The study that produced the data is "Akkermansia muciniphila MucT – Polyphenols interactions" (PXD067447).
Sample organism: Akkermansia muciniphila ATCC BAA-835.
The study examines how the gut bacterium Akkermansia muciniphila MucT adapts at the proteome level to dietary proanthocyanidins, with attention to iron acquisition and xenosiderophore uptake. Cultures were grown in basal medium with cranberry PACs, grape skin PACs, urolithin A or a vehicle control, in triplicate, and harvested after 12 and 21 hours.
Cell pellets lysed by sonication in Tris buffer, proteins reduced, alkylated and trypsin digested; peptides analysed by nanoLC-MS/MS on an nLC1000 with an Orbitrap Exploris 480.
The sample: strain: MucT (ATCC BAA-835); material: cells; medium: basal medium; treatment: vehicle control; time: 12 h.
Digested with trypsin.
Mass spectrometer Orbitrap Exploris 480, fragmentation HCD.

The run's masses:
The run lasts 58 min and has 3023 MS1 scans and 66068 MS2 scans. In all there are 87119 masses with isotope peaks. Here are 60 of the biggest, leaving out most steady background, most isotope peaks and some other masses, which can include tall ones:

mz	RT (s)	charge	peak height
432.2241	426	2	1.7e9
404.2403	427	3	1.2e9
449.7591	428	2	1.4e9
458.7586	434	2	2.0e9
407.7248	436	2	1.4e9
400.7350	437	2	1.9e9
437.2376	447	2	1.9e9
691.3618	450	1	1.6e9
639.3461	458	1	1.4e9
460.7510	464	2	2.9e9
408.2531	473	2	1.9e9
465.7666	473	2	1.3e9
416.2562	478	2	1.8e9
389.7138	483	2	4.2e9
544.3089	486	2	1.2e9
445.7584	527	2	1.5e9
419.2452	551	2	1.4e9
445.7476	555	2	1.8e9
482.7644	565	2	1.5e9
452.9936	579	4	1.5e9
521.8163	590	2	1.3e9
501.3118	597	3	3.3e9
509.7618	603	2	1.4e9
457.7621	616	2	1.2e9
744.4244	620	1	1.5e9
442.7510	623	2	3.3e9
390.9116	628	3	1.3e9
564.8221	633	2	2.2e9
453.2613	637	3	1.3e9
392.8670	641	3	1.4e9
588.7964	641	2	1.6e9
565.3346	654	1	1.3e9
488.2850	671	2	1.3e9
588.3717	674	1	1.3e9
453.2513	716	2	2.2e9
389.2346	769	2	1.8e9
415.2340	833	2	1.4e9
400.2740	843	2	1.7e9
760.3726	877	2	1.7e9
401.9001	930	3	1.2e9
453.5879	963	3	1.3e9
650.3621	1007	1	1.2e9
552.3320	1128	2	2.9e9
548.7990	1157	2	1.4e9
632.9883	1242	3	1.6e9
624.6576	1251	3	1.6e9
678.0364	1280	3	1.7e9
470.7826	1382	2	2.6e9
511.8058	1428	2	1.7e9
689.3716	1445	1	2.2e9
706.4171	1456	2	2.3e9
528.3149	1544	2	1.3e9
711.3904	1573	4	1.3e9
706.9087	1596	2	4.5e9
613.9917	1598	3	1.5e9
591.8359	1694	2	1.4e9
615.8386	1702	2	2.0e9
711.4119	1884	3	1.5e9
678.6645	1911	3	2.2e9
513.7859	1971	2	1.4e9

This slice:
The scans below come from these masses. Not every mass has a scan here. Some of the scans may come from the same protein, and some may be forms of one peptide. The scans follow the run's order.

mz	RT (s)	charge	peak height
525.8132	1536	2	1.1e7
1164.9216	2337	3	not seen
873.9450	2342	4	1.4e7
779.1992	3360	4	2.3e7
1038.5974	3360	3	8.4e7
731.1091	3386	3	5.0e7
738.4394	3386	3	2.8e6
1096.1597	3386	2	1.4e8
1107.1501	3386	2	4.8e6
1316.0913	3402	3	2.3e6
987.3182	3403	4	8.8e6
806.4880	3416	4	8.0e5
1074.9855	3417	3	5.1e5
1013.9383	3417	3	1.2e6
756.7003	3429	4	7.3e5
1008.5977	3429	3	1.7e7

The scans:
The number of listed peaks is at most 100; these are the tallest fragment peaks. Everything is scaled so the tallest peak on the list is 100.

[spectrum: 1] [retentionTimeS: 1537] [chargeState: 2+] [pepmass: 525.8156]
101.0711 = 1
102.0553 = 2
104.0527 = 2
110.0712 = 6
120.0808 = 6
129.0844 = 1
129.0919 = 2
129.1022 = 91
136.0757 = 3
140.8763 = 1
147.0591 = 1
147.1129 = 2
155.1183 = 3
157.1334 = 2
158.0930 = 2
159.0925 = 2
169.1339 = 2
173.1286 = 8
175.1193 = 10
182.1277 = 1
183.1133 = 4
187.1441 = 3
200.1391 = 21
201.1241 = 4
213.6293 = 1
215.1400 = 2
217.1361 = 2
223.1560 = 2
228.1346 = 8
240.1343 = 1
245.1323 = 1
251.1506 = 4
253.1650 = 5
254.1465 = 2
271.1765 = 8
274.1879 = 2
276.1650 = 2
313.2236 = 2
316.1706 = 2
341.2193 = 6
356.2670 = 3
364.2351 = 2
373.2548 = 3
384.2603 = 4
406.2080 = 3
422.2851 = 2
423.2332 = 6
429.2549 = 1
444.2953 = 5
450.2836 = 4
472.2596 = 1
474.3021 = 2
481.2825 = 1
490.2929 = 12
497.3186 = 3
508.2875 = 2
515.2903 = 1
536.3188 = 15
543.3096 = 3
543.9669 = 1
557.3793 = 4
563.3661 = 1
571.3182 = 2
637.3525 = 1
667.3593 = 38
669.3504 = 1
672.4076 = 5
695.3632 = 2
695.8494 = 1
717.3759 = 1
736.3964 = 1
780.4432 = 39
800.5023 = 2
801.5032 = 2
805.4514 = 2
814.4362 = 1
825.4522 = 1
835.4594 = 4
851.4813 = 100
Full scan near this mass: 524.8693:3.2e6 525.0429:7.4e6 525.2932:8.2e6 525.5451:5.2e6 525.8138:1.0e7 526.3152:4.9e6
Putative peptide: AKALMIFTR, probable
Source protein: Type II secretion system protein (Amuc_1584, B2ULL7)
Ion assignments:
ion	m/z
y1	175.1193
y2	276.1650
y3	423.2332
y4	536.3188
y5	667.3593
y6	780.4432
y7	851.4813
y8 2+	490.2929
b2	200.1391
b3	271.1765
b4	384.2603
y1-NH3	158.0930
y3-NH3	406.2080
y8-H2O 2+	481.2825
b2-H2O	182.1277
b2-NH3	183.1133
b3-H2O	253.1650
b3-NH3	254.1465
a4	356.2670
internal-LM-CO	217.1361
internal-LM	245.1323
internal-ALM	316.1706
internal-ALMI	429.2549
imm M	104.0527
imm F	120.0808
Likely also present: AKLHIFDNQTEKDLAVVR, charge 4, m/z 525.04; its peaks: y2 274.1879, b3 313.2236, y3 373.2548, y4 444.2953, b4 450.2836, y5 557.3793, b5 563.3661, y6 672.4076, y7 800.5023

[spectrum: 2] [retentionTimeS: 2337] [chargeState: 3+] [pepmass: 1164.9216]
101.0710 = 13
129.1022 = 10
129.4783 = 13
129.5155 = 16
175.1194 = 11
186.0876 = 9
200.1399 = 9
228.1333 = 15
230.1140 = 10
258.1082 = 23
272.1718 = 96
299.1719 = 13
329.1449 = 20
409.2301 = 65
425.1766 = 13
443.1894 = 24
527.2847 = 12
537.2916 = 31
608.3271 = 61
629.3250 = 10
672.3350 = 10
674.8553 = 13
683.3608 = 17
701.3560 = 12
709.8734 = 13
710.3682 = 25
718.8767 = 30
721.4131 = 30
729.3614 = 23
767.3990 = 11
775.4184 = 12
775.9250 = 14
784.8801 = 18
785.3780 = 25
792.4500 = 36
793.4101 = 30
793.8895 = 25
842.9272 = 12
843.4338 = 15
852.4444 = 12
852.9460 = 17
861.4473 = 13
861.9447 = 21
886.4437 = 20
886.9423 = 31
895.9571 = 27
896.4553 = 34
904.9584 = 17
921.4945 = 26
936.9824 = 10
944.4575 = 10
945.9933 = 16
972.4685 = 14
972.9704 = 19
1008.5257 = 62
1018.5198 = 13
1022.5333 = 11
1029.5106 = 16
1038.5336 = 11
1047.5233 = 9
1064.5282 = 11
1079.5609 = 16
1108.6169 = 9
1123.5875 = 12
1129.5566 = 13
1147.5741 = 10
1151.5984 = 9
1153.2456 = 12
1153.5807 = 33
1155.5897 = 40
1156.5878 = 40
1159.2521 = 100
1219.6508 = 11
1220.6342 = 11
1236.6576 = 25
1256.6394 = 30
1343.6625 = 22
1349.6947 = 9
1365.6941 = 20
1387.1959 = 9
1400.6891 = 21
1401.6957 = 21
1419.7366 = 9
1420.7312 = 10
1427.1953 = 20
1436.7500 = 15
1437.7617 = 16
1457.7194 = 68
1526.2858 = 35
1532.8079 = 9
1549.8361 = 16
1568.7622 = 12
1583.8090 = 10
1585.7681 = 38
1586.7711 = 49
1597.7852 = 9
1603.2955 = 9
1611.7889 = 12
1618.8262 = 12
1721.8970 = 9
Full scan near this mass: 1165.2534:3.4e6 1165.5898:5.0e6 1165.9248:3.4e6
Putative peptide: QEANPNLRVTIEALGDSVQGGSTFSEALAQHPR, secure
Source protein: Type II secretion system protein (Amuc_1584, B2ULL7)
Ion assignments:
ion	m/z
y1	175.1194
y2	272.1718
y3	409.2301
y4	537.2916
y5	608.3271
y6	721.4131
y7	792.4500
y8	921.4945
y9	1008.5257
y10	1155.5897
y11	1256.6394
y12	1343.6625
y12 2+	672.3350
y13	1400.6891
y14	1457.7194
y14 2+	729.3614
y15	1585.7681
y16 2+	842.9272
y17 2+	886.4437
y19 2+	972.4685
y21 2+	1064.5282
b2	258.1082
b3	329.1449
b4	443.1894
b9	1022.5333
b10	1123.5875
b11	1236.6576
b12	1365.6941
b12 2+	683.3608
b13	1436.7500
b13 2+	718.8767
b14	1549.8361
b14 2+	775.4184
b16	1721.8970
b16 2+	861.4473
b17 2+	904.9584
b19 2+	1018.5198
y15-NH3	1568.7622
y15-NH3 2+	784.8801
b4-H2O	425.1766
b11-NH3	1219.6508
b12-NH3 2+	674.8553
b13-NH3	1419.7366
b13-H2O 2+	709.8734
b13-NH3 2+	710.3682
b14-NH3	1532.8079
b16-H2O 2+	852.4444
b16-NH3 2+	852.9460
b17-H2O 2+	895.9571
b17-NH3 2+	896.4553
b18-NH3 2+	945.9933
b20-NH3 2+	1038.5336
a1	101.0710
a2	230.1140
prec-NH3 3+	1159.2521
internal-AN	186.0876
internal-NL-CO	200.1399
internal-NL	228.1333
b14 2+ iso1	775.9250
y15-NH3 2+ iso1	785.3780
y16 2+ iso1	843.4338
b16 2+ iso1	861.9447
y17 2+ iso1	886.9423
y19 2+ iso1	972.9704
y10 iso1	1156.5878
y13 iso1	1401.6957
b13-NH3 iso1	1420.7312
b13 iso1	1437.7617
y15 iso1	1586.7711

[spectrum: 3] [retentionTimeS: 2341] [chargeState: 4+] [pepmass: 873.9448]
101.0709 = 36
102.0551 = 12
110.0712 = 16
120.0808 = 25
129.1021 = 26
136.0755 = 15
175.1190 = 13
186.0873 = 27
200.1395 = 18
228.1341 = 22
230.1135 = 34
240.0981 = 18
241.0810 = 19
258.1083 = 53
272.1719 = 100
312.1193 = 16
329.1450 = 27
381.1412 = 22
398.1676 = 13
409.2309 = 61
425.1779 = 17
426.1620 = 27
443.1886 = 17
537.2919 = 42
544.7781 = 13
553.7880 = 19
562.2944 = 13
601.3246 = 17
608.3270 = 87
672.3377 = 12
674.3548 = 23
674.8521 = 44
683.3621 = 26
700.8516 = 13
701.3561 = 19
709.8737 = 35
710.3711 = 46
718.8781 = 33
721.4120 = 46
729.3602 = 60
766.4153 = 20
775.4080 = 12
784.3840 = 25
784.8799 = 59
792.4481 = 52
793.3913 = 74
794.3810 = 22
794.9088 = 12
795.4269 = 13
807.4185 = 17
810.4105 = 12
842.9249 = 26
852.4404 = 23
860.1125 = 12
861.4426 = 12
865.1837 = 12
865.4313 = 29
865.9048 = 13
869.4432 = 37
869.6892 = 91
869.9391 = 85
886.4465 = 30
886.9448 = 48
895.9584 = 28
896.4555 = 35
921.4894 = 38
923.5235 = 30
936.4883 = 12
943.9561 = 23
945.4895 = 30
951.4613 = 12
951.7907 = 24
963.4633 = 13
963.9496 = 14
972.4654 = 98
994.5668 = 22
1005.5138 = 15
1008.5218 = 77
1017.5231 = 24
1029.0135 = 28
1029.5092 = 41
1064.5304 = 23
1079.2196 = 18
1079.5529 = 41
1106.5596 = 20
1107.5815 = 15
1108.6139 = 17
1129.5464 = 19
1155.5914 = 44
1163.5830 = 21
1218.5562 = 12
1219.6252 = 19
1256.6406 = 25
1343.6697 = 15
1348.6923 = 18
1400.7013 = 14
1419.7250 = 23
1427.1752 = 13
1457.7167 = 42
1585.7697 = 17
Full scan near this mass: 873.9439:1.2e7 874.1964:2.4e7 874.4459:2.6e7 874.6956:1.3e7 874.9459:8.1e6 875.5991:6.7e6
Same neutral mass as scan 2, at another charge and at about the same time. The peaks in common include scan 2's y13, y14, y14 2+, y15, y16 2+, y17 2+, y19 2+ and y21 2+.
Putative peptide: QEANPNLRVTIEALGDSVQGGSTFSEALAQHPR, secure
Source protein: Type II secretion system protein (Amuc_1584, B2ULL7)
Ion assignments:
ion	m/z
y1	175.1190
y2	272.1719
y3	409.2309
y4	537.2919
y5	608.3270
y6	721.4120
y7	792.4481
y8	921.4894
y9	1008.5218
y10	1155.5914
y11	1256.6406
y12	1343.6697
y12 2+	672.3377
y13	1400.7013
y13 2+	700.8516
y14	1457.7167
y14 2+	729.3602
y15	1585.7697
y15 2+	793.3913
y16 2+	842.9249
y17 2+	886.4465
y18 2+	943.9561
y19 2+	972.4654
y20 2+	1029.0135
y21 2+	1064.5304
y29 3+	1017.5231
y31 3+	1079.2196
b2	258.1083
b3	329.1450
b4	443.1886
b10 2+	562.2944
b12 2+	683.3621
b13 2+	718.8781
b16 2+	861.4426
y15-H2O 2+	784.3840
y15-NH3 2+	784.8799
y19-H2O 2+	963.4633
y19-NH3 2+	963.9496
b2-H2O	240.0981
b2-NH3	241.0810
b3-NH3	312.1193
b4-H2O	425.1779
b4-NH3	426.1620
b9-NH3	1005.5138
b10-NH3	1106.5596
b10-NH3 2+	553.7880
b12-NH3	1348.6923
b12-H2O 2+	674.3548
b12-NH3 2+	674.8521
b13-NH3	1419.7250
b13-H2O 2+	709.8737
b13-NH3 2+	710.3711
b14-H2O 2+	766.4153
b15-NH3 2+	795.4269
b16-H2O 2+	852.4404
b17-H2O 2+	895.9584
b17-NH3 2+	896.4555
b18-H2O 2+	945.4895
a1	101.0709
a2	230.1135
prec-H2O 4+	869.4432
prec-NH3 4+	869.6892
internal-AN	186.0873
internal-NL-CO	200.1395
internal-NL	228.1341
imm E	102.0551
imm H	110.0712
imm F	120.0808
y13 2+ iso1	701.3561
prec-NH3 4+ iso1	869.9391
y17 2+ iso1	886.9448
y20 2+ iso1	1029.5092
y31 3+ iso1	1079.5529

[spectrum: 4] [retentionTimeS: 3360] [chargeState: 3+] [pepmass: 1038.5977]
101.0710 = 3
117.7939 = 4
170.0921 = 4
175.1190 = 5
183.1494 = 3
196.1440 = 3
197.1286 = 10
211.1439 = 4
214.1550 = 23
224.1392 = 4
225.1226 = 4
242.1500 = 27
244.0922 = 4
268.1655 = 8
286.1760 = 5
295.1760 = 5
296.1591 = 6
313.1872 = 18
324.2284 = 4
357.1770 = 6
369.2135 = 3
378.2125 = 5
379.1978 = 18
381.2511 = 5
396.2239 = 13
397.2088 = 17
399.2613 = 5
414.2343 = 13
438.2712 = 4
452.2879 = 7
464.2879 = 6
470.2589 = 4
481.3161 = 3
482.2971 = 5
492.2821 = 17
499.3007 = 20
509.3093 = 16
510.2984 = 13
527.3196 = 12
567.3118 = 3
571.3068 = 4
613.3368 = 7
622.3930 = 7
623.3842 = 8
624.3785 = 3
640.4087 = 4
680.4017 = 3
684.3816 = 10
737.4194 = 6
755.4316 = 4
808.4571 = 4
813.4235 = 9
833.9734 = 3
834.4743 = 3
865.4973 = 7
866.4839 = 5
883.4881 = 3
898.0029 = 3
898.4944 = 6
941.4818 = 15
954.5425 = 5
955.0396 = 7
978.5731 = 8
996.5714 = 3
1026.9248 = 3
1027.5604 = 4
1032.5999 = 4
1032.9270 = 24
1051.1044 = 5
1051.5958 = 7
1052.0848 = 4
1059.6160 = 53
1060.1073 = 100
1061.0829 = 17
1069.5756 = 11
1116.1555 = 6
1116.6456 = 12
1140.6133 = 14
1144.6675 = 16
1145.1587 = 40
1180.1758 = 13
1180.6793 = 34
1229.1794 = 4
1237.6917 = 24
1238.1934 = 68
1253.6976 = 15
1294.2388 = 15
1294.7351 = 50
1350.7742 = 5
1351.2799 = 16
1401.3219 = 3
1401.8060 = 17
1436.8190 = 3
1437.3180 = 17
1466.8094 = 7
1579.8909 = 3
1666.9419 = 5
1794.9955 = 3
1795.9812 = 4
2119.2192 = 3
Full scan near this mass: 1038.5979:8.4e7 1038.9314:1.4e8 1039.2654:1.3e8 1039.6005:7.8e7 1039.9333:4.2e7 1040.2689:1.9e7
Putative peptide: QLATLIDAGLPLLQSLNVLAKQEANPNLR, secure
Source protein: Type II secretion system protein (Amuc_1584, B2ULL7)
Ion assignments:
ion	m/z
y1	175.1190
y4	499.3007
y5	613.3368
y6	684.3816
y7	813.4235
y8	941.4818
y9	1069.5756
y10	1140.6133
y11	1253.6976
y13	1466.8094
y14	1579.8909
y15	1666.9419
y15 2+	833.9734
y16	1794.9955
y16 2+	898.0029
y17 2+	954.5425
y19 2+	1059.6160
y20 2+	1116.1555
y21 2+	1144.6675
y22 2+	1180.1758
y23 2+	1237.6917
y24 2+	1294.2388
y25 2+	1350.7742
y27 2+	1436.8190
b2	242.1500
b3	313.1872
b4	414.2343
b5	527.3196
b6	640.4087
b7	755.4316
b9	883.4881
b10	996.5714
y19-NH3 2+	1051.1044
y23-NH3 2+	1229.1794
b2-H2O	224.1392
b2-NH3	225.1226
b3-H2O	295.1760
b3-NH3	296.1591
b4-H2O	396.2239
b4-NH3	397.2088
b5-H2O	509.3093
b5-NH3	510.2984
b6-H2O	622.3930
b6-NH3	623.3842
b7-H2O	737.4194
b8-H2O	808.4571
b10-H2O	978.5731
a1	101.0710
a2	214.1550
prec-H2O 3+	1032.5999
prec-NH3 3+	1032.9270
internal-LP-CO	183.1494
internal-LP	211.1439
internal-DAG	244.0922
internal-GLP	268.1655
internal-LAT	286.1760
internal-LPL	324.2284
internal-IDAG	357.1770
internal-GLPL	381.2511
internal-LATL	399.2613
internal-PLLQ	452.2879
y15 2+ iso1	834.4743
y17 2+ iso1	955.0396
y22 2+ iso1	1180.6793
y23 2+ iso1	1238.1934

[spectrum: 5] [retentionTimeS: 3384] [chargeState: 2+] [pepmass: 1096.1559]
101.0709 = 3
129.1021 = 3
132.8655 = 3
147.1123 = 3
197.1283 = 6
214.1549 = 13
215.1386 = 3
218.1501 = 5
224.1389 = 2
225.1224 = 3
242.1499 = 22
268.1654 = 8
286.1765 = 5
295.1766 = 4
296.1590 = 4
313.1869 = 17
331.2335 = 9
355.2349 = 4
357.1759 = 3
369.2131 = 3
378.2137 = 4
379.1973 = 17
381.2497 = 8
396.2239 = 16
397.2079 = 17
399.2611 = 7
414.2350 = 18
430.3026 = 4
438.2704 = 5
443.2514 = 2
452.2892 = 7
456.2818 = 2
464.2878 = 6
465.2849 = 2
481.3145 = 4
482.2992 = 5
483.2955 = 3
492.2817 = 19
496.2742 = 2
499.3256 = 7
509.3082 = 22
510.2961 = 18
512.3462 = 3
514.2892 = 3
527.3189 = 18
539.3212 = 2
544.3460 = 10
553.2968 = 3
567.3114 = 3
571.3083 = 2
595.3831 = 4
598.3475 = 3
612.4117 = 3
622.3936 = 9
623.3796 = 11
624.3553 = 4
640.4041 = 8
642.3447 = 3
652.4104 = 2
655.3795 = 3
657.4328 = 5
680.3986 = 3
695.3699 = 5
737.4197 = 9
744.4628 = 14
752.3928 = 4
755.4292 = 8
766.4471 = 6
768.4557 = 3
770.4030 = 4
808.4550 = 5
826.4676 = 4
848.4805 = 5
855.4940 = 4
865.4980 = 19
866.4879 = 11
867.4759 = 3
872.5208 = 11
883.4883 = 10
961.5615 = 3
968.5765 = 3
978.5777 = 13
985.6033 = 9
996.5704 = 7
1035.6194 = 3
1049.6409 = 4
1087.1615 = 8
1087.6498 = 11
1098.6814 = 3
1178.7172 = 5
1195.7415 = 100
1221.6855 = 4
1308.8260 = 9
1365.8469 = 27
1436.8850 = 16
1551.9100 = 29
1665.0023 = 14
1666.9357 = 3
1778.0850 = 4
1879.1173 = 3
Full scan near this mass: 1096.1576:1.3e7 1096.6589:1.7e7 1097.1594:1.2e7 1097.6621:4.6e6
Compared with scan 4, the neutral mass is about 922.47 Da lighter. Recurring here: that scan's b2, b3, b4, b5, b6, b7, b9 and b10. Moved by the same mass: scan 4's y13 to 544.3460 (y5 here), y14 to 657.4328 (y6 here), y15 to 744.4628 (y7 here), y16 to 872.5208 (y8 here).
Putative peptide: QLATLIDAGLPLLQSLNVLAK, secure
Source protein: Type II secretion system protein (Amuc_1584, B2ULL7)
Ion assignments:
ion	m/z
y1	147.1123
y2	218.1501
y3	331.2335
y4	430.3026
y5	544.3460
y6	657.4328
y7	744.4628
y8	872.5208
y9	985.6033
y10	1098.6814
y11	1195.7415
y12	1308.8260
y13	1365.8469
y14	1436.8850
y15	1551.9100
y16	1665.0023
y17	1778.0850
y18	1879.1173
b2	242.1499
b3	313.1869
b4	414.2350
b5	527.3189
b6	640.4041
b7	755.4292
b8	826.4676
b9	883.4883
b10	996.5704
y1-H2O	129.1021
y8-NH3	855.4940
y9-NH3	968.5765
y11-NH3	1178.7172
b2-H2O	224.1389
b2-NH3	225.1224
b3-H2O	295.1766
b3-NH3	296.1590
b4-H2O	396.2239
b4-NH3	397.2079
b5-H2O	509.3082
b5-NH3	510.2961
b6-H2O	622.3936
b6-NH3	623.3796
b7-H2O	737.4197
b8-H2O	808.4550
a1	101.0709
a2	214.1549
a5	499.3256
a6	612.4117
prec-H2O 2+	1087.1615
prec-NH3 2+	1087.6498
internal-TL-H2O	197.1283
internal-TL	215.1386
internal-GLP	268.1654
internal-LAT	286.1765
internal-LLQ	355.2349
internal-IDAG	357.1759
internal-GLPL	381.2497
internal-LATL	399.2611
internal-TLID	443.2514
internal-PLLQ	452.2892
internal-PLLQS	539.3212

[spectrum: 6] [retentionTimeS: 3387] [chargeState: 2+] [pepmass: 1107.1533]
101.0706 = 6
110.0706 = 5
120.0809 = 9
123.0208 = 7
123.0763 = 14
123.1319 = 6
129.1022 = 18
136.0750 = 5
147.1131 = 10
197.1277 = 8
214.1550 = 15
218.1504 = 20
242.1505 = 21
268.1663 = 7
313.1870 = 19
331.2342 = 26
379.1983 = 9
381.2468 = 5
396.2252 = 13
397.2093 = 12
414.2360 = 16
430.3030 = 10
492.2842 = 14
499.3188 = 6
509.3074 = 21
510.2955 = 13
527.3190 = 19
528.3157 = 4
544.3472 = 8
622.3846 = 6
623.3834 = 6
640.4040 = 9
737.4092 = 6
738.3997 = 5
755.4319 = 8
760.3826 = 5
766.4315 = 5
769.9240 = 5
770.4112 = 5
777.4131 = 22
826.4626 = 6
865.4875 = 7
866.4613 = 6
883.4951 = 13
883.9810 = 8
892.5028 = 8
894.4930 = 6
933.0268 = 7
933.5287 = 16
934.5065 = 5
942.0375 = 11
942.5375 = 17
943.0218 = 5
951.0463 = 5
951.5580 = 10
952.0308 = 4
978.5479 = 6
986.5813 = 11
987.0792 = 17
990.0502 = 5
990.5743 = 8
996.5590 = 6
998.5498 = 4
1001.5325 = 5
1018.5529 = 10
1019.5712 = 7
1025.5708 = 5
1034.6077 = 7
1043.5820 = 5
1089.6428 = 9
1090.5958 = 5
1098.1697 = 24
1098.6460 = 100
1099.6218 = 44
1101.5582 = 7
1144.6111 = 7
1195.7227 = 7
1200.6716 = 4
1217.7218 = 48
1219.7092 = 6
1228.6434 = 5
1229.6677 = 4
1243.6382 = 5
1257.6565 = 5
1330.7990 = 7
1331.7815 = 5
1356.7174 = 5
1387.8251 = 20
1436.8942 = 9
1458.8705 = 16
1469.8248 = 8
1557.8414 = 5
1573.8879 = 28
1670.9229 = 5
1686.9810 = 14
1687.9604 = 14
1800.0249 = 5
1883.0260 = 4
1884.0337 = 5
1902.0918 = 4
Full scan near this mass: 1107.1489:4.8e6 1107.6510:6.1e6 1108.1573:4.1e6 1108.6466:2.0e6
Putative peptide: none found

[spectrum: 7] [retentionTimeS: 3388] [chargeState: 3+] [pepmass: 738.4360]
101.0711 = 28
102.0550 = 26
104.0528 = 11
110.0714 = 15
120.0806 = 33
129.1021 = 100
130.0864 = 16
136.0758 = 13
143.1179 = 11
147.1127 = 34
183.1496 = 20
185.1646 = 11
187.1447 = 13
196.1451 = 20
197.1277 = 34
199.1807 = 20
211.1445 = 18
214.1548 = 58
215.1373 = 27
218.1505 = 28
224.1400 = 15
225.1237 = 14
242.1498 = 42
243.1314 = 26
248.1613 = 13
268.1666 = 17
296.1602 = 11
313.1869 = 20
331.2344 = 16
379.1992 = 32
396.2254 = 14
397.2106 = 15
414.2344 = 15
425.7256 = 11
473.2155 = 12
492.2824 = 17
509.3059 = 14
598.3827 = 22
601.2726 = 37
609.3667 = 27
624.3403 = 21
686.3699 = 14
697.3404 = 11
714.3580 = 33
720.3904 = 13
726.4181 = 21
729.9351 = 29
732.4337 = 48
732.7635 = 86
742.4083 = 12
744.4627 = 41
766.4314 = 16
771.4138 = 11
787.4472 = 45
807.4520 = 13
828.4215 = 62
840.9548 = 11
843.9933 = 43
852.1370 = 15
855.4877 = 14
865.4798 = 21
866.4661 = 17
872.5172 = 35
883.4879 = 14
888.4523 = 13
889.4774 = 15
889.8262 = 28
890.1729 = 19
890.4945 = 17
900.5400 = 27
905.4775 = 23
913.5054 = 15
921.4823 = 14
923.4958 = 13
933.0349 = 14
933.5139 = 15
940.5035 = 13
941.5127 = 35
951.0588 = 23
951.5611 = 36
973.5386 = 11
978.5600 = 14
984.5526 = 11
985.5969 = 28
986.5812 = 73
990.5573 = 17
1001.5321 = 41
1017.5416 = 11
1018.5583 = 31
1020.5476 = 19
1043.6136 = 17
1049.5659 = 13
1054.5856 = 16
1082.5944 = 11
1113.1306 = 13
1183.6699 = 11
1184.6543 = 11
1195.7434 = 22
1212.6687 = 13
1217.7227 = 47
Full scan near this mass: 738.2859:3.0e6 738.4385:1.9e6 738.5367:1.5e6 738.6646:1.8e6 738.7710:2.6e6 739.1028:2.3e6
Relative to scan 5, the neutral mass is about 21.99 Da heavier. The peaks in common include scan 5's b4, y1, y2, y3, y7, y8, y9 and y11. Shifted by that mass: scan 5's b9 to 905.4775, b10 to 1018.5583.
Putative peptide: QLATLIDAGLPLLQSLNVLAK with a sodium ion in place of a proton (+21.982 Da); the site is not settled, probable
Source protein: Type II secretion system protein (Amuc_1584, B2ULL7)
Ion assignments:
ion	m/z
y1	147.1127
y2	218.1505
y3	331.2344
y7	744.4627
y8	872.5172
y9	985.5969
y11	1195.7434
y11 2+	598.3827
y15 2+	787.4472
y16 2+	843.9933
y17 2+	900.5400
y18 2+	951.0588
y19 2+	986.5812
b2	242.1498
b3	313.1869
b4	414.2344
b9	905.4775
b10	1018.5583
y1-H2O	129.1021
y1-NH3	130.0864
y8-NH3	855.4877
b2-H2O	224.1400
b2-NH3	225.1237
b3-NH3	296.1602
b4-H2O	396.2254
b4-NH3	397.2106
b5-H2O	509.3059
b9-NH3	888.4523
b10-NH3	1001.5321
a1	101.0711
a2	214.1548
a10	990.5573
prec-H2O 3+	732.4337
prec-NH3 3+	732.7635
internal-LP-CO	183.1496
internal-TL-CO	187.1447
internal-TL-H2O	197.1277
internal-LP	211.1445
internal-TL	215.1373
internal-GLP	268.1666
y18 2+ iso1	951.5611

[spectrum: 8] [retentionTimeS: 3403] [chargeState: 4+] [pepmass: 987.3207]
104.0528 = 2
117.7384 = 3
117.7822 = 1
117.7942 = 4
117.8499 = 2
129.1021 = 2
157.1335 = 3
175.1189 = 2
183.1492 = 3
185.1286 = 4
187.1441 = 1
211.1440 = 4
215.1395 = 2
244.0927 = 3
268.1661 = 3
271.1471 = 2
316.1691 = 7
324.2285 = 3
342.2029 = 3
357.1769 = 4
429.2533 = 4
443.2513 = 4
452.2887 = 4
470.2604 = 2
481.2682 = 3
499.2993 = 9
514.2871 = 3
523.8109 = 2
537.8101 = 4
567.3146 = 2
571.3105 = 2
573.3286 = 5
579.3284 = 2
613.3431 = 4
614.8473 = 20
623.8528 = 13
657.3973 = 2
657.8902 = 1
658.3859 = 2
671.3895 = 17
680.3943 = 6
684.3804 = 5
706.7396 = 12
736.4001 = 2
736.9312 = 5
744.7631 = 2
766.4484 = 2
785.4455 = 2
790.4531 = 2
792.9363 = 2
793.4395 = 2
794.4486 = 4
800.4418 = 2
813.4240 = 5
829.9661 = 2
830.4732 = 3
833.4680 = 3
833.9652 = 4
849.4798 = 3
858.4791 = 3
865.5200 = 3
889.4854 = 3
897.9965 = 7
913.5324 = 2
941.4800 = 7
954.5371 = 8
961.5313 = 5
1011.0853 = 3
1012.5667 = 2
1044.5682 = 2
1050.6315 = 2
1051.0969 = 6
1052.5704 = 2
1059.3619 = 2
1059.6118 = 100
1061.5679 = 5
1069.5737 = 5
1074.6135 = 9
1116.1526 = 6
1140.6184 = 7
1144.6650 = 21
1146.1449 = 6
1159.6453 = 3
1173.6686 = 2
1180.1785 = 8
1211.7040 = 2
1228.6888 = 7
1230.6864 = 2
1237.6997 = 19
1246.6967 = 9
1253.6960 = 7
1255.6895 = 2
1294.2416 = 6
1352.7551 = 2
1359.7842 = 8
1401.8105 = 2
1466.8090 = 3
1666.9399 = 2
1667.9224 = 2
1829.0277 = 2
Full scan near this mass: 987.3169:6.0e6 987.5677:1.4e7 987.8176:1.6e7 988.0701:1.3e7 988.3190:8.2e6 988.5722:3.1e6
Compared with scan 4, this peptide measures about 832.48 Da heavier. Shared peaks include that scan's y16 2+, y17 2+, y19 2+, y20 2+, y21 2+, y22 2+, y23 2+ and y24 2+. Moved by the same mass: scan 4's b2 to 1074.6135 (b9 here), b4 to 1246.6967 (b11 here), b5 to 1359.7842 (b12 here), b10 to 1829.0277 (b17 here).
Putative peptide: ALMIFTRQLATLIDAGLPLLQSLNVLAKQEANPNLR, probable
Source protein: Type II secretion system protein (Amuc_1584, B2ULL7)
Ion assignments:
ion	m/z
y1	175.1189
y4	499.2993
y5	613.3431
y6	684.3804
y7	813.4240
y8	941.4800
y9	1069.5737
y10	1140.6184
y11	1253.6960
y12	1352.7551
y13	1466.8090
y14 2+	790.4531
y15	1666.9399
y15 2+	833.9652
y16 2+	897.9965
y17 2+	954.5371
y18 2+	1011.0853
y19 2+	1059.6118
y19 3+	706.7396
y20 2+	1116.1526
y21 2+	1144.6650
y22 2+	1180.1785
y23 2+	1237.6997
y24 2+	1294.2416
b2	185.1286
b3	316.1691
b4	429.2533
b7	833.4680
b8	961.5313
b8 2+	481.2682
b9	1074.6135
b9 2+	537.8101
b10 2+	573.3286
b11	1246.6967
b11 2+	623.8528
b12	1359.7842
b12 2+	680.3943
b13 2+	736.9312
b14 2+	794.4486
b15 2+	829.9661
b16 2+	858.4791
b17	1829.0277
y16-NH3 2+	889.4854
y19-NH3 2+	1051.0969
b11-H2O	1228.6888
b11-H2O 2+	614.8473
b12-H2O 2+	671.3895
b14-H2O 2+	785.4455
b16-H2O 2+	849.4798
a2	157.1335
internal-LP-CO	183.1492
internal-TL-CO	187.1441
internal-LP	211.1440
internal-TL	215.1395
internal-DAG	244.0927
internal-GLP	268.1661
internal-LPL	324.2285
internal-LID	342.2029
internal-IDAG	357.1769
internal-TLID	443.2513
internal-PLLQ	452.2887
imm M	104.0528
b15 2+ iso1	830.4732

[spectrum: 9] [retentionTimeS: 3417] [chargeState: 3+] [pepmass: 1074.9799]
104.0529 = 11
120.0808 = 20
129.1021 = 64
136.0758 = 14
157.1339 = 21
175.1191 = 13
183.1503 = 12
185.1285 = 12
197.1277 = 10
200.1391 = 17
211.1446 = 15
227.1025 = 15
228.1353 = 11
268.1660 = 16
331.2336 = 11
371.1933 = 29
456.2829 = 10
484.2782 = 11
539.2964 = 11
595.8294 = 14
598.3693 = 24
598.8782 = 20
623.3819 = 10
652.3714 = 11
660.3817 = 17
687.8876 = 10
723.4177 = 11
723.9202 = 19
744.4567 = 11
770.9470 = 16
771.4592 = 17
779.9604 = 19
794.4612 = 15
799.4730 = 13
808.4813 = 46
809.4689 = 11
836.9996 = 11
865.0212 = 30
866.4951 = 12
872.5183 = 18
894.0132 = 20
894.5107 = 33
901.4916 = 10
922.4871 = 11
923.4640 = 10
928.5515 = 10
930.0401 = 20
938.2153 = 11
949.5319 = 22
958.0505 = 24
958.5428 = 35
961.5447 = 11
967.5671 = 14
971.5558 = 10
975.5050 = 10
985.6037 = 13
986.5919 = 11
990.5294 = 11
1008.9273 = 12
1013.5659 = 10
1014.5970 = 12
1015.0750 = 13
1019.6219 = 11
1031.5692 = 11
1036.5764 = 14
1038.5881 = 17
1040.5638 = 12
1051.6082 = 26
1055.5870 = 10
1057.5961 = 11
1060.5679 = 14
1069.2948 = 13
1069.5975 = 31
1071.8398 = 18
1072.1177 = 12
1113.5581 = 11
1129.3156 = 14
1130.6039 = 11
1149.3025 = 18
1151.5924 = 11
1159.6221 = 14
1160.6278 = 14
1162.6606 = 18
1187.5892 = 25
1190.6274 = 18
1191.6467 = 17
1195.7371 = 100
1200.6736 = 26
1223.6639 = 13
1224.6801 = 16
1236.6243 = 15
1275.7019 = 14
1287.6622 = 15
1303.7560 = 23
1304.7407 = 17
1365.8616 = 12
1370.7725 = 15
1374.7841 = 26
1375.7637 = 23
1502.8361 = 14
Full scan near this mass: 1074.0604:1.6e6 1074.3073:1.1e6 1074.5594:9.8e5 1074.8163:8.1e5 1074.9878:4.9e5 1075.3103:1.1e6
Against scan 5, this peptide measures about 1031.62 Da heavier. Shared peaks include that scan's y3, y7, y8, y9, y11 and y13.
Putative peptide: AKALMIFTRQLATLIDAGLPLLQSLNVLAK, probable
Source protein: Type II secretion system protein (Amuc_1584, B2ULL7)
Ion assignments:
ion	m/z
y3	331.2336
y7	744.4567
y8	872.5183
y9	985.6037
y11	1195.7371
y11 2+	598.3693
y13	1365.8616
b2	200.1391
b13 2+	723.4177
b14 2+	779.9604
b16 2+	894.0132
b18 2+	958.0505
b19 2+	1014.5970
y1-H2O	129.1021
b14-H2O 2+	770.9470
b18-NH3 2+	949.5319
prec-NH3 3+	1069.2948
internal-GLP	268.1660
imm M	104.0529
imm F	120.0808
b13 2+ iso1	723.9202
b16 2+ iso1	894.5107

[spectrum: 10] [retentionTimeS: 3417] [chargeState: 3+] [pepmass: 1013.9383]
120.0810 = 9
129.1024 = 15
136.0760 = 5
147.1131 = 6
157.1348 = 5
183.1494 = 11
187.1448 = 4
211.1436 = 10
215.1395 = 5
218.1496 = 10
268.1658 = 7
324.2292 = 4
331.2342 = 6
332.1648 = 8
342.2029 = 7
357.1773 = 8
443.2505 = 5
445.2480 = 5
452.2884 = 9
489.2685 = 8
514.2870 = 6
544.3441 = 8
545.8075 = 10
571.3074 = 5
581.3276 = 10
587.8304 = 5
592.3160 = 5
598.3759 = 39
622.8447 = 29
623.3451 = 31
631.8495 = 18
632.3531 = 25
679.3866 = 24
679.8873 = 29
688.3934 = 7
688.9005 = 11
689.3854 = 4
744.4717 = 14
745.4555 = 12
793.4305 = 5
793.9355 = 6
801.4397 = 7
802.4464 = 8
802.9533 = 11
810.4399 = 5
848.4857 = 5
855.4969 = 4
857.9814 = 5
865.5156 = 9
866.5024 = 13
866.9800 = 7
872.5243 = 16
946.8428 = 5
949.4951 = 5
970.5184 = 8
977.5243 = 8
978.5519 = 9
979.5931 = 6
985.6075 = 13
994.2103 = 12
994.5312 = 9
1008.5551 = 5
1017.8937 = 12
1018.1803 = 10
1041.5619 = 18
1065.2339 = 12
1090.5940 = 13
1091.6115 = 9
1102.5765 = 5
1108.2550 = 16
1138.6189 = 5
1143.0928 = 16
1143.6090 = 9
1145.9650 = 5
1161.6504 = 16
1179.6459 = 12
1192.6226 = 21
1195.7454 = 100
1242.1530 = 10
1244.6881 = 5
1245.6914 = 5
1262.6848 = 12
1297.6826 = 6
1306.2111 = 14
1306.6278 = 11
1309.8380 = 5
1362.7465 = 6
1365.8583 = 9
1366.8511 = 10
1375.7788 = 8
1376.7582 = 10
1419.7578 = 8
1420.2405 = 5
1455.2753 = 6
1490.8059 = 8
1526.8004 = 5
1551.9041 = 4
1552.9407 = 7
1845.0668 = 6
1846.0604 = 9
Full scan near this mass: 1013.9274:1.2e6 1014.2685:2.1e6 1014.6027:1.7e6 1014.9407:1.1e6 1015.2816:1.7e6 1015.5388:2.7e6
Against scan 9, this peptide measures about 183.12 Da lighter. Recurring here: scan 9's y3, y7, y8, y9, y11, y11 2+ and y13. Moved by the same mass, divided by the ion's charge: that scan's b13 2+ to 631.8495 (b11 2+ here), b14 2+ to 688.3934 (b12 2+ here), b16 2+ to 802.4464 (b14 2+ here).
Putative peptide: ALM(+15.99)IFTRQLATLIDAGLPLLQSLNVLAK, probable
Source protein: Type II secretion system protein (Amuc_1584, B2ULL7)
Ion assignments:
ion	m/z
y1	147.1131
y2	218.1496
y3	331.2342
y5	544.3441
y7	744.4717
y8	872.5243
y9	985.6075
y11	1195.7454
y11 2+	598.3759
y13	1365.8583
y15	1551.9041
b3	332.1648
b4	445.2480
b5	592.3160
b8	977.5243
b8 2+	489.2685
b9	1090.5940
b9 2+	545.8075
b10	1161.6504
b10 2+	581.3276
b11	1262.6848
b11 2+	631.8495
b12	1375.7788
b12 2+	688.3934
b14 2+	802.4464
y1-H2O	129.1024
y8-NH3	855.4969
b3-CH4SO	268.1658
b11-H2O	1244.6881
b11-H2O 2+	622.8447
b11-NH3 2+	623.3451
b12-H2O 2+	679.3866
b12-NH3 2+	679.8873
b14-H2O 2+	793.4305
b14-NH3 2+	793.9355
a2	157.1348
internal-LP-CO	183.1494
internal-TL-CO	187.1448
internal-LP	211.1436
internal-TL	215.1395
internal-LPL	324.2292
internal-LID	342.2029
internal-IDAG	357.1773
internal-TLID	443.2505
internal-PLLQ	452.2884
imm F	120.0810
b11 2+ iso1	632.3531
b12 2+ iso1	688.9005
b14 2+ iso1	802.9533
b11-H2O iso1	1245.6914
y13 iso1	1366.8511

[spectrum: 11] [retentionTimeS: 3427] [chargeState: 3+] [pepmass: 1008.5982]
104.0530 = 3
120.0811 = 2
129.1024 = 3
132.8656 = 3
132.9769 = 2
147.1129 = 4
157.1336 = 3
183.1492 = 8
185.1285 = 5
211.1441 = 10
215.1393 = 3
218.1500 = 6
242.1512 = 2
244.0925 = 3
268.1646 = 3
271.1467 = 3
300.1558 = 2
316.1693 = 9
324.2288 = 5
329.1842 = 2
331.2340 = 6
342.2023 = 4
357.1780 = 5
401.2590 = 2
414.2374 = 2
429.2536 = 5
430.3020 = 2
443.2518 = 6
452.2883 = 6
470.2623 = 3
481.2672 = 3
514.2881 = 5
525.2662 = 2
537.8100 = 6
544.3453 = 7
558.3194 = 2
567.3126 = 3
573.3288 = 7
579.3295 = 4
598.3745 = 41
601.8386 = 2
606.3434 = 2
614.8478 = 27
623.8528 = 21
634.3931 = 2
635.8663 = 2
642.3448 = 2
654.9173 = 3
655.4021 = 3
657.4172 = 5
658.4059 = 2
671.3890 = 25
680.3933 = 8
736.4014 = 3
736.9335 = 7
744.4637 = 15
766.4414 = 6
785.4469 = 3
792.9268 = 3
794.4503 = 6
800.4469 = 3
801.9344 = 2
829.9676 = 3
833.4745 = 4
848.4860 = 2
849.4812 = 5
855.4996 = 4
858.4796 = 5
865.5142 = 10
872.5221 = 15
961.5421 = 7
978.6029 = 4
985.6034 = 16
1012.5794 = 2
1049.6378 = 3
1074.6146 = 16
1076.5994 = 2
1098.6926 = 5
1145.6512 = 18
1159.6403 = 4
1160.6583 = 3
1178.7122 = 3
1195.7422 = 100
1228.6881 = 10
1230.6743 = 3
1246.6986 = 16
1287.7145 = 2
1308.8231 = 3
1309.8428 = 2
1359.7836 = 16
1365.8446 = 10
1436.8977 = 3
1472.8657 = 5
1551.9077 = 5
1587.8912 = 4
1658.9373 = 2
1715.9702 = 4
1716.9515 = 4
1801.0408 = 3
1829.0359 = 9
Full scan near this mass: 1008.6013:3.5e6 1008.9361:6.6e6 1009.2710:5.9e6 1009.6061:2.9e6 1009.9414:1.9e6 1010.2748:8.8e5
Against scan 10, the neutral mass is about 16.02 Da lighter. Shared peaks include that scan's y5, y7, y8, y9, y11, y11 2+, y13 and y15. Moved by the same mass, divided by the ion's charge: that scan's b8 2+ to 481.2672, b9 2+ to 537.8100, b10 to 1145.6512, b10 2+ to 573.3288, b11 2+ to 623.8528.
Putative peptide: ALMIFTRQLATLIDAGLPLLQSLNVLAK, secure
Source protein: Type II secretion system protein (Amuc_1584, B2ULL7)
Ion assignments:
ion	m/z
y1	147.1129
y2	218.1500
y3	331.2340
y4	430.3020
y5	544.3453
y7	744.4637
y8	872.5221
y9	985.6034
y10	1098.6926
y11	1195.7422
y11 2+	598.3745
y12	1308.8231
y12 2+	654.9173
y13	1365.8446
y15	1551.9077
b2	185.1285
b3	316.1693
b4	429.2536
b7	833.4745
b8 2+	481.2672
b9	1074.6146
b9 2+	537.8100
b10	1145.6512
b10 2+	573.3288
b11	1246.6986
b11 2+	623.8528
b12	1359.7836
b12 2+	680.3933
b13	1472.8657
b13 2+	736.9335
b14	1587.8912
b14 2+	794.4503
b15	1658.9373
b15 2+	829.9676
b16 2+	858.4796
b17	1829.0359
y1-H2O	129.1024
y8-NH3	855.4996
y11-NH3	1178.7122
b11-H2O	1228.6881
b11-H2O 2+	614.8478
b12-H2O 2+	671.3890
b14-H2O 2+	785.4469
b16-H2O 2+	849.4812
a2	157.1336
a4	401.2590
a17	1801.0408
internal-LP-CO	183.1492
internal-LP	211.1441
internal-TL	215.1393
internal-QL	242.1512
internal-DAG	244.0925
internal-GLP	268.1646
internal-IDA	300.1558
internal-LPL	324.2288
internal-LQS	329.1842
internal-LID	342.2023
internal-IDAG	357.1780
internal-QLAT	414.2374
internal-TLID	443.2518
internal-PLLQ	452.2883
imm M	104.0530
imm F	120.0811

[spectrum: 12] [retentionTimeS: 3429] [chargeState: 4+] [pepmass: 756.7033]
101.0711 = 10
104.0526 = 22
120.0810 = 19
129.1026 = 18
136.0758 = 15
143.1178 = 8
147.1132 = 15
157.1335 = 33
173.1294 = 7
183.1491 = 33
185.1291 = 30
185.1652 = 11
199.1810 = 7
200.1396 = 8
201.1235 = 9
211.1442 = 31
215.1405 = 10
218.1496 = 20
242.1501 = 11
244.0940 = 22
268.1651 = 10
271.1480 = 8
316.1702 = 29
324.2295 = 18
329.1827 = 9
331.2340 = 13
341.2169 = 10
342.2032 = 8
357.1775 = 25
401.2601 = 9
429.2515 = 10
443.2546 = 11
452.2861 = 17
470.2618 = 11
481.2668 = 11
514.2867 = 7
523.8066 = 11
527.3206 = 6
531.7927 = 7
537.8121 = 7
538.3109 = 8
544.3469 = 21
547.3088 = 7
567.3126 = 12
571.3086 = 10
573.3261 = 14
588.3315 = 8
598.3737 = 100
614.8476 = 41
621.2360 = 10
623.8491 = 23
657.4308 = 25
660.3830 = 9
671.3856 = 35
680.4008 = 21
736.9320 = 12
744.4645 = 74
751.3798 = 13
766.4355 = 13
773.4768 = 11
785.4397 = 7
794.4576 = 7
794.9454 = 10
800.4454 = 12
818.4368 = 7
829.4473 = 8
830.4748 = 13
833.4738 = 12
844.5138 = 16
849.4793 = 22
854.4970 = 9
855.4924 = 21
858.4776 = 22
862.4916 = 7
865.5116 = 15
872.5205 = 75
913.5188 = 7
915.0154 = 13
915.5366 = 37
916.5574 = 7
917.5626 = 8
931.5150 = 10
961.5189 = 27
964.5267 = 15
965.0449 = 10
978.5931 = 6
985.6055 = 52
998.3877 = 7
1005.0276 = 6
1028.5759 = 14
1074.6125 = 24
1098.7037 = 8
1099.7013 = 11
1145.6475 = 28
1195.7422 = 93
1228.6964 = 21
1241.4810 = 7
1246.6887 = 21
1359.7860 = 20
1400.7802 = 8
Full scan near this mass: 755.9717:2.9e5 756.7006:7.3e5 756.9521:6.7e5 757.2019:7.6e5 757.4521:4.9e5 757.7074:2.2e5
The same neutral mass as scan 11, at another charge and at about the same time. The peaks in common include scan 11's y3, y5, y7, y8, y9, y10, y11 and y11 2+.
Putative peptide: ALMIFTRQLATLIDAGLPLLQSLNVLAK, secure
Source protein: Type II secretion system protein (Amuc_1584, B2ULL7)
Ion assignments:
ion	m/z
y1	147.1132
y2	218.1496
y3	331.2340
y5	544.3469
y6	657.4308
y7	744.4645
y8	872.5205
y9	985.6055
y10	1098.7037
y11	1195.7422
y11 2+	598.3737
b2	185.1291
b3	316.1702
b4	429.2515
b7	833.4738
b8	961.5189
b8 2+	481.2668
b9	1074.6125
b9 2+	537.8121
b10	1145.6475
b10 2+	573.3261
b11	1246.6887
b11 2+	623.8491
b12	1359.7860
b12 2+	680.4008
b13 2+	736.9320
b14 2+	794.4576
b16 2+	858.4776
b17 2+	915.0154
y1-H2O	129.1026
y2-H2O	200.1396
y2-NH3	201.1235
y5-NH3	527.3206
y8-H2O	854.4970
y8-NH3	855.4924
b11-H2O	1228.6964
b11-H2O 2+	614.8476
b12-H2O 2+	671.3856
b14-H2O 2+	785.4397
b16-H2O 2+	849.4793
a2	157.1335
a4	401.2601
internal-LP-CO	183.1491
internal-LP	211.1442
internal-TL	215.1405
internal-QL	242.1501
internal-DAG	244.0940
internal-GLP	268.1651
internal-LPL	324.2295
internal-LQS	329.1827
internal-LID	342.2032
internal-IDAG	357.1775
internal-PLLQ	452.2861
imm Q	101.0711
imm M	104.0526
imm F	120.0810
b9 2+ iso1	538.3109
y10 iso1	1099.7013

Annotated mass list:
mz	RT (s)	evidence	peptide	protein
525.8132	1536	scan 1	AKALMIFTR	Type II secretion system protein (B2ULL7)
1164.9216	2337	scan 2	QEANPNLRVTIEALGDSVQGGSTFSEALAQHPR	Type II secretion system protein (B2ULL7)
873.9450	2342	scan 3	QEANPNLRVTIEALGDSVQGGSTFSEALAQHPR	Type II secretion system protein (B2ULL7)
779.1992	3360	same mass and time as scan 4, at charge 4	QLATLIDAGLPLLQSLNVLAKQEANPNLR	Type II secretion system protein (B2ULL7)
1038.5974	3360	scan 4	QLATLIDAGLPLLQSLNVLAKQEANPNLR	Type II secretion system protein (B2ULL7)
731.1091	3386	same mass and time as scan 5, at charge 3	QLATLIDAGLPLLQSLNVLAK	Type II secretion system protein (B2ULL7)
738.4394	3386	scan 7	QLATLIDAGLPLLQSLNVLAK with a sodium ion in place of a proton (+21.982 Da); the site is not settled	Type II secretion system protein (B2ULL7)
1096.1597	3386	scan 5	QLATLIDAGLPLLQSLNVLAK	Type II secretion system protein (B2ULL7)
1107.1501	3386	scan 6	no label	-
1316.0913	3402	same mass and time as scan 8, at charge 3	ALMIFTRQLATLIDAGLPLLQSLNVLAKQEANPNLR	Type II secretion system protein (B2ULL7)
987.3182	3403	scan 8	ALMIFTRQLATLIDAGLPLLQSLNVLAKQEANPNLR	Type II secretion system protein (B2ULL7)
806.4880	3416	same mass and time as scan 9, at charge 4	AKALMIFTRQLATLIDAGLPLLQSLNVLAK	Type II secretion system protein (B2ULL7)
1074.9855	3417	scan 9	AKALMIFTRQLATLIDAGLPLLQSLNVLAK	Type II secretion system protein (B2ULL7)
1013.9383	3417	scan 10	ALM(+15.99)IFTRQLATLIDAGLPLLQSLNVLAK	Type II secretion system protein (B2ULL7)
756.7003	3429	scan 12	ALMIFTRQLATLIDAGLPLLQSLNVLAK	Type II secretion system protein (B2ULL7)
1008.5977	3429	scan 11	ALMIFTRQLATLIDAGLPLLQSLNVLAK	Type II secretion system protein (B2ULL7)

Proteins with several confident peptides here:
- Scans 1, 2, 3, 4, 5, 7, 8, 9, 10, 11 and 12: 7 peptides of Type II secretion system protein (Amuc_1584, B2ULL7). These scans cover residues 76-138 of its 422 residues.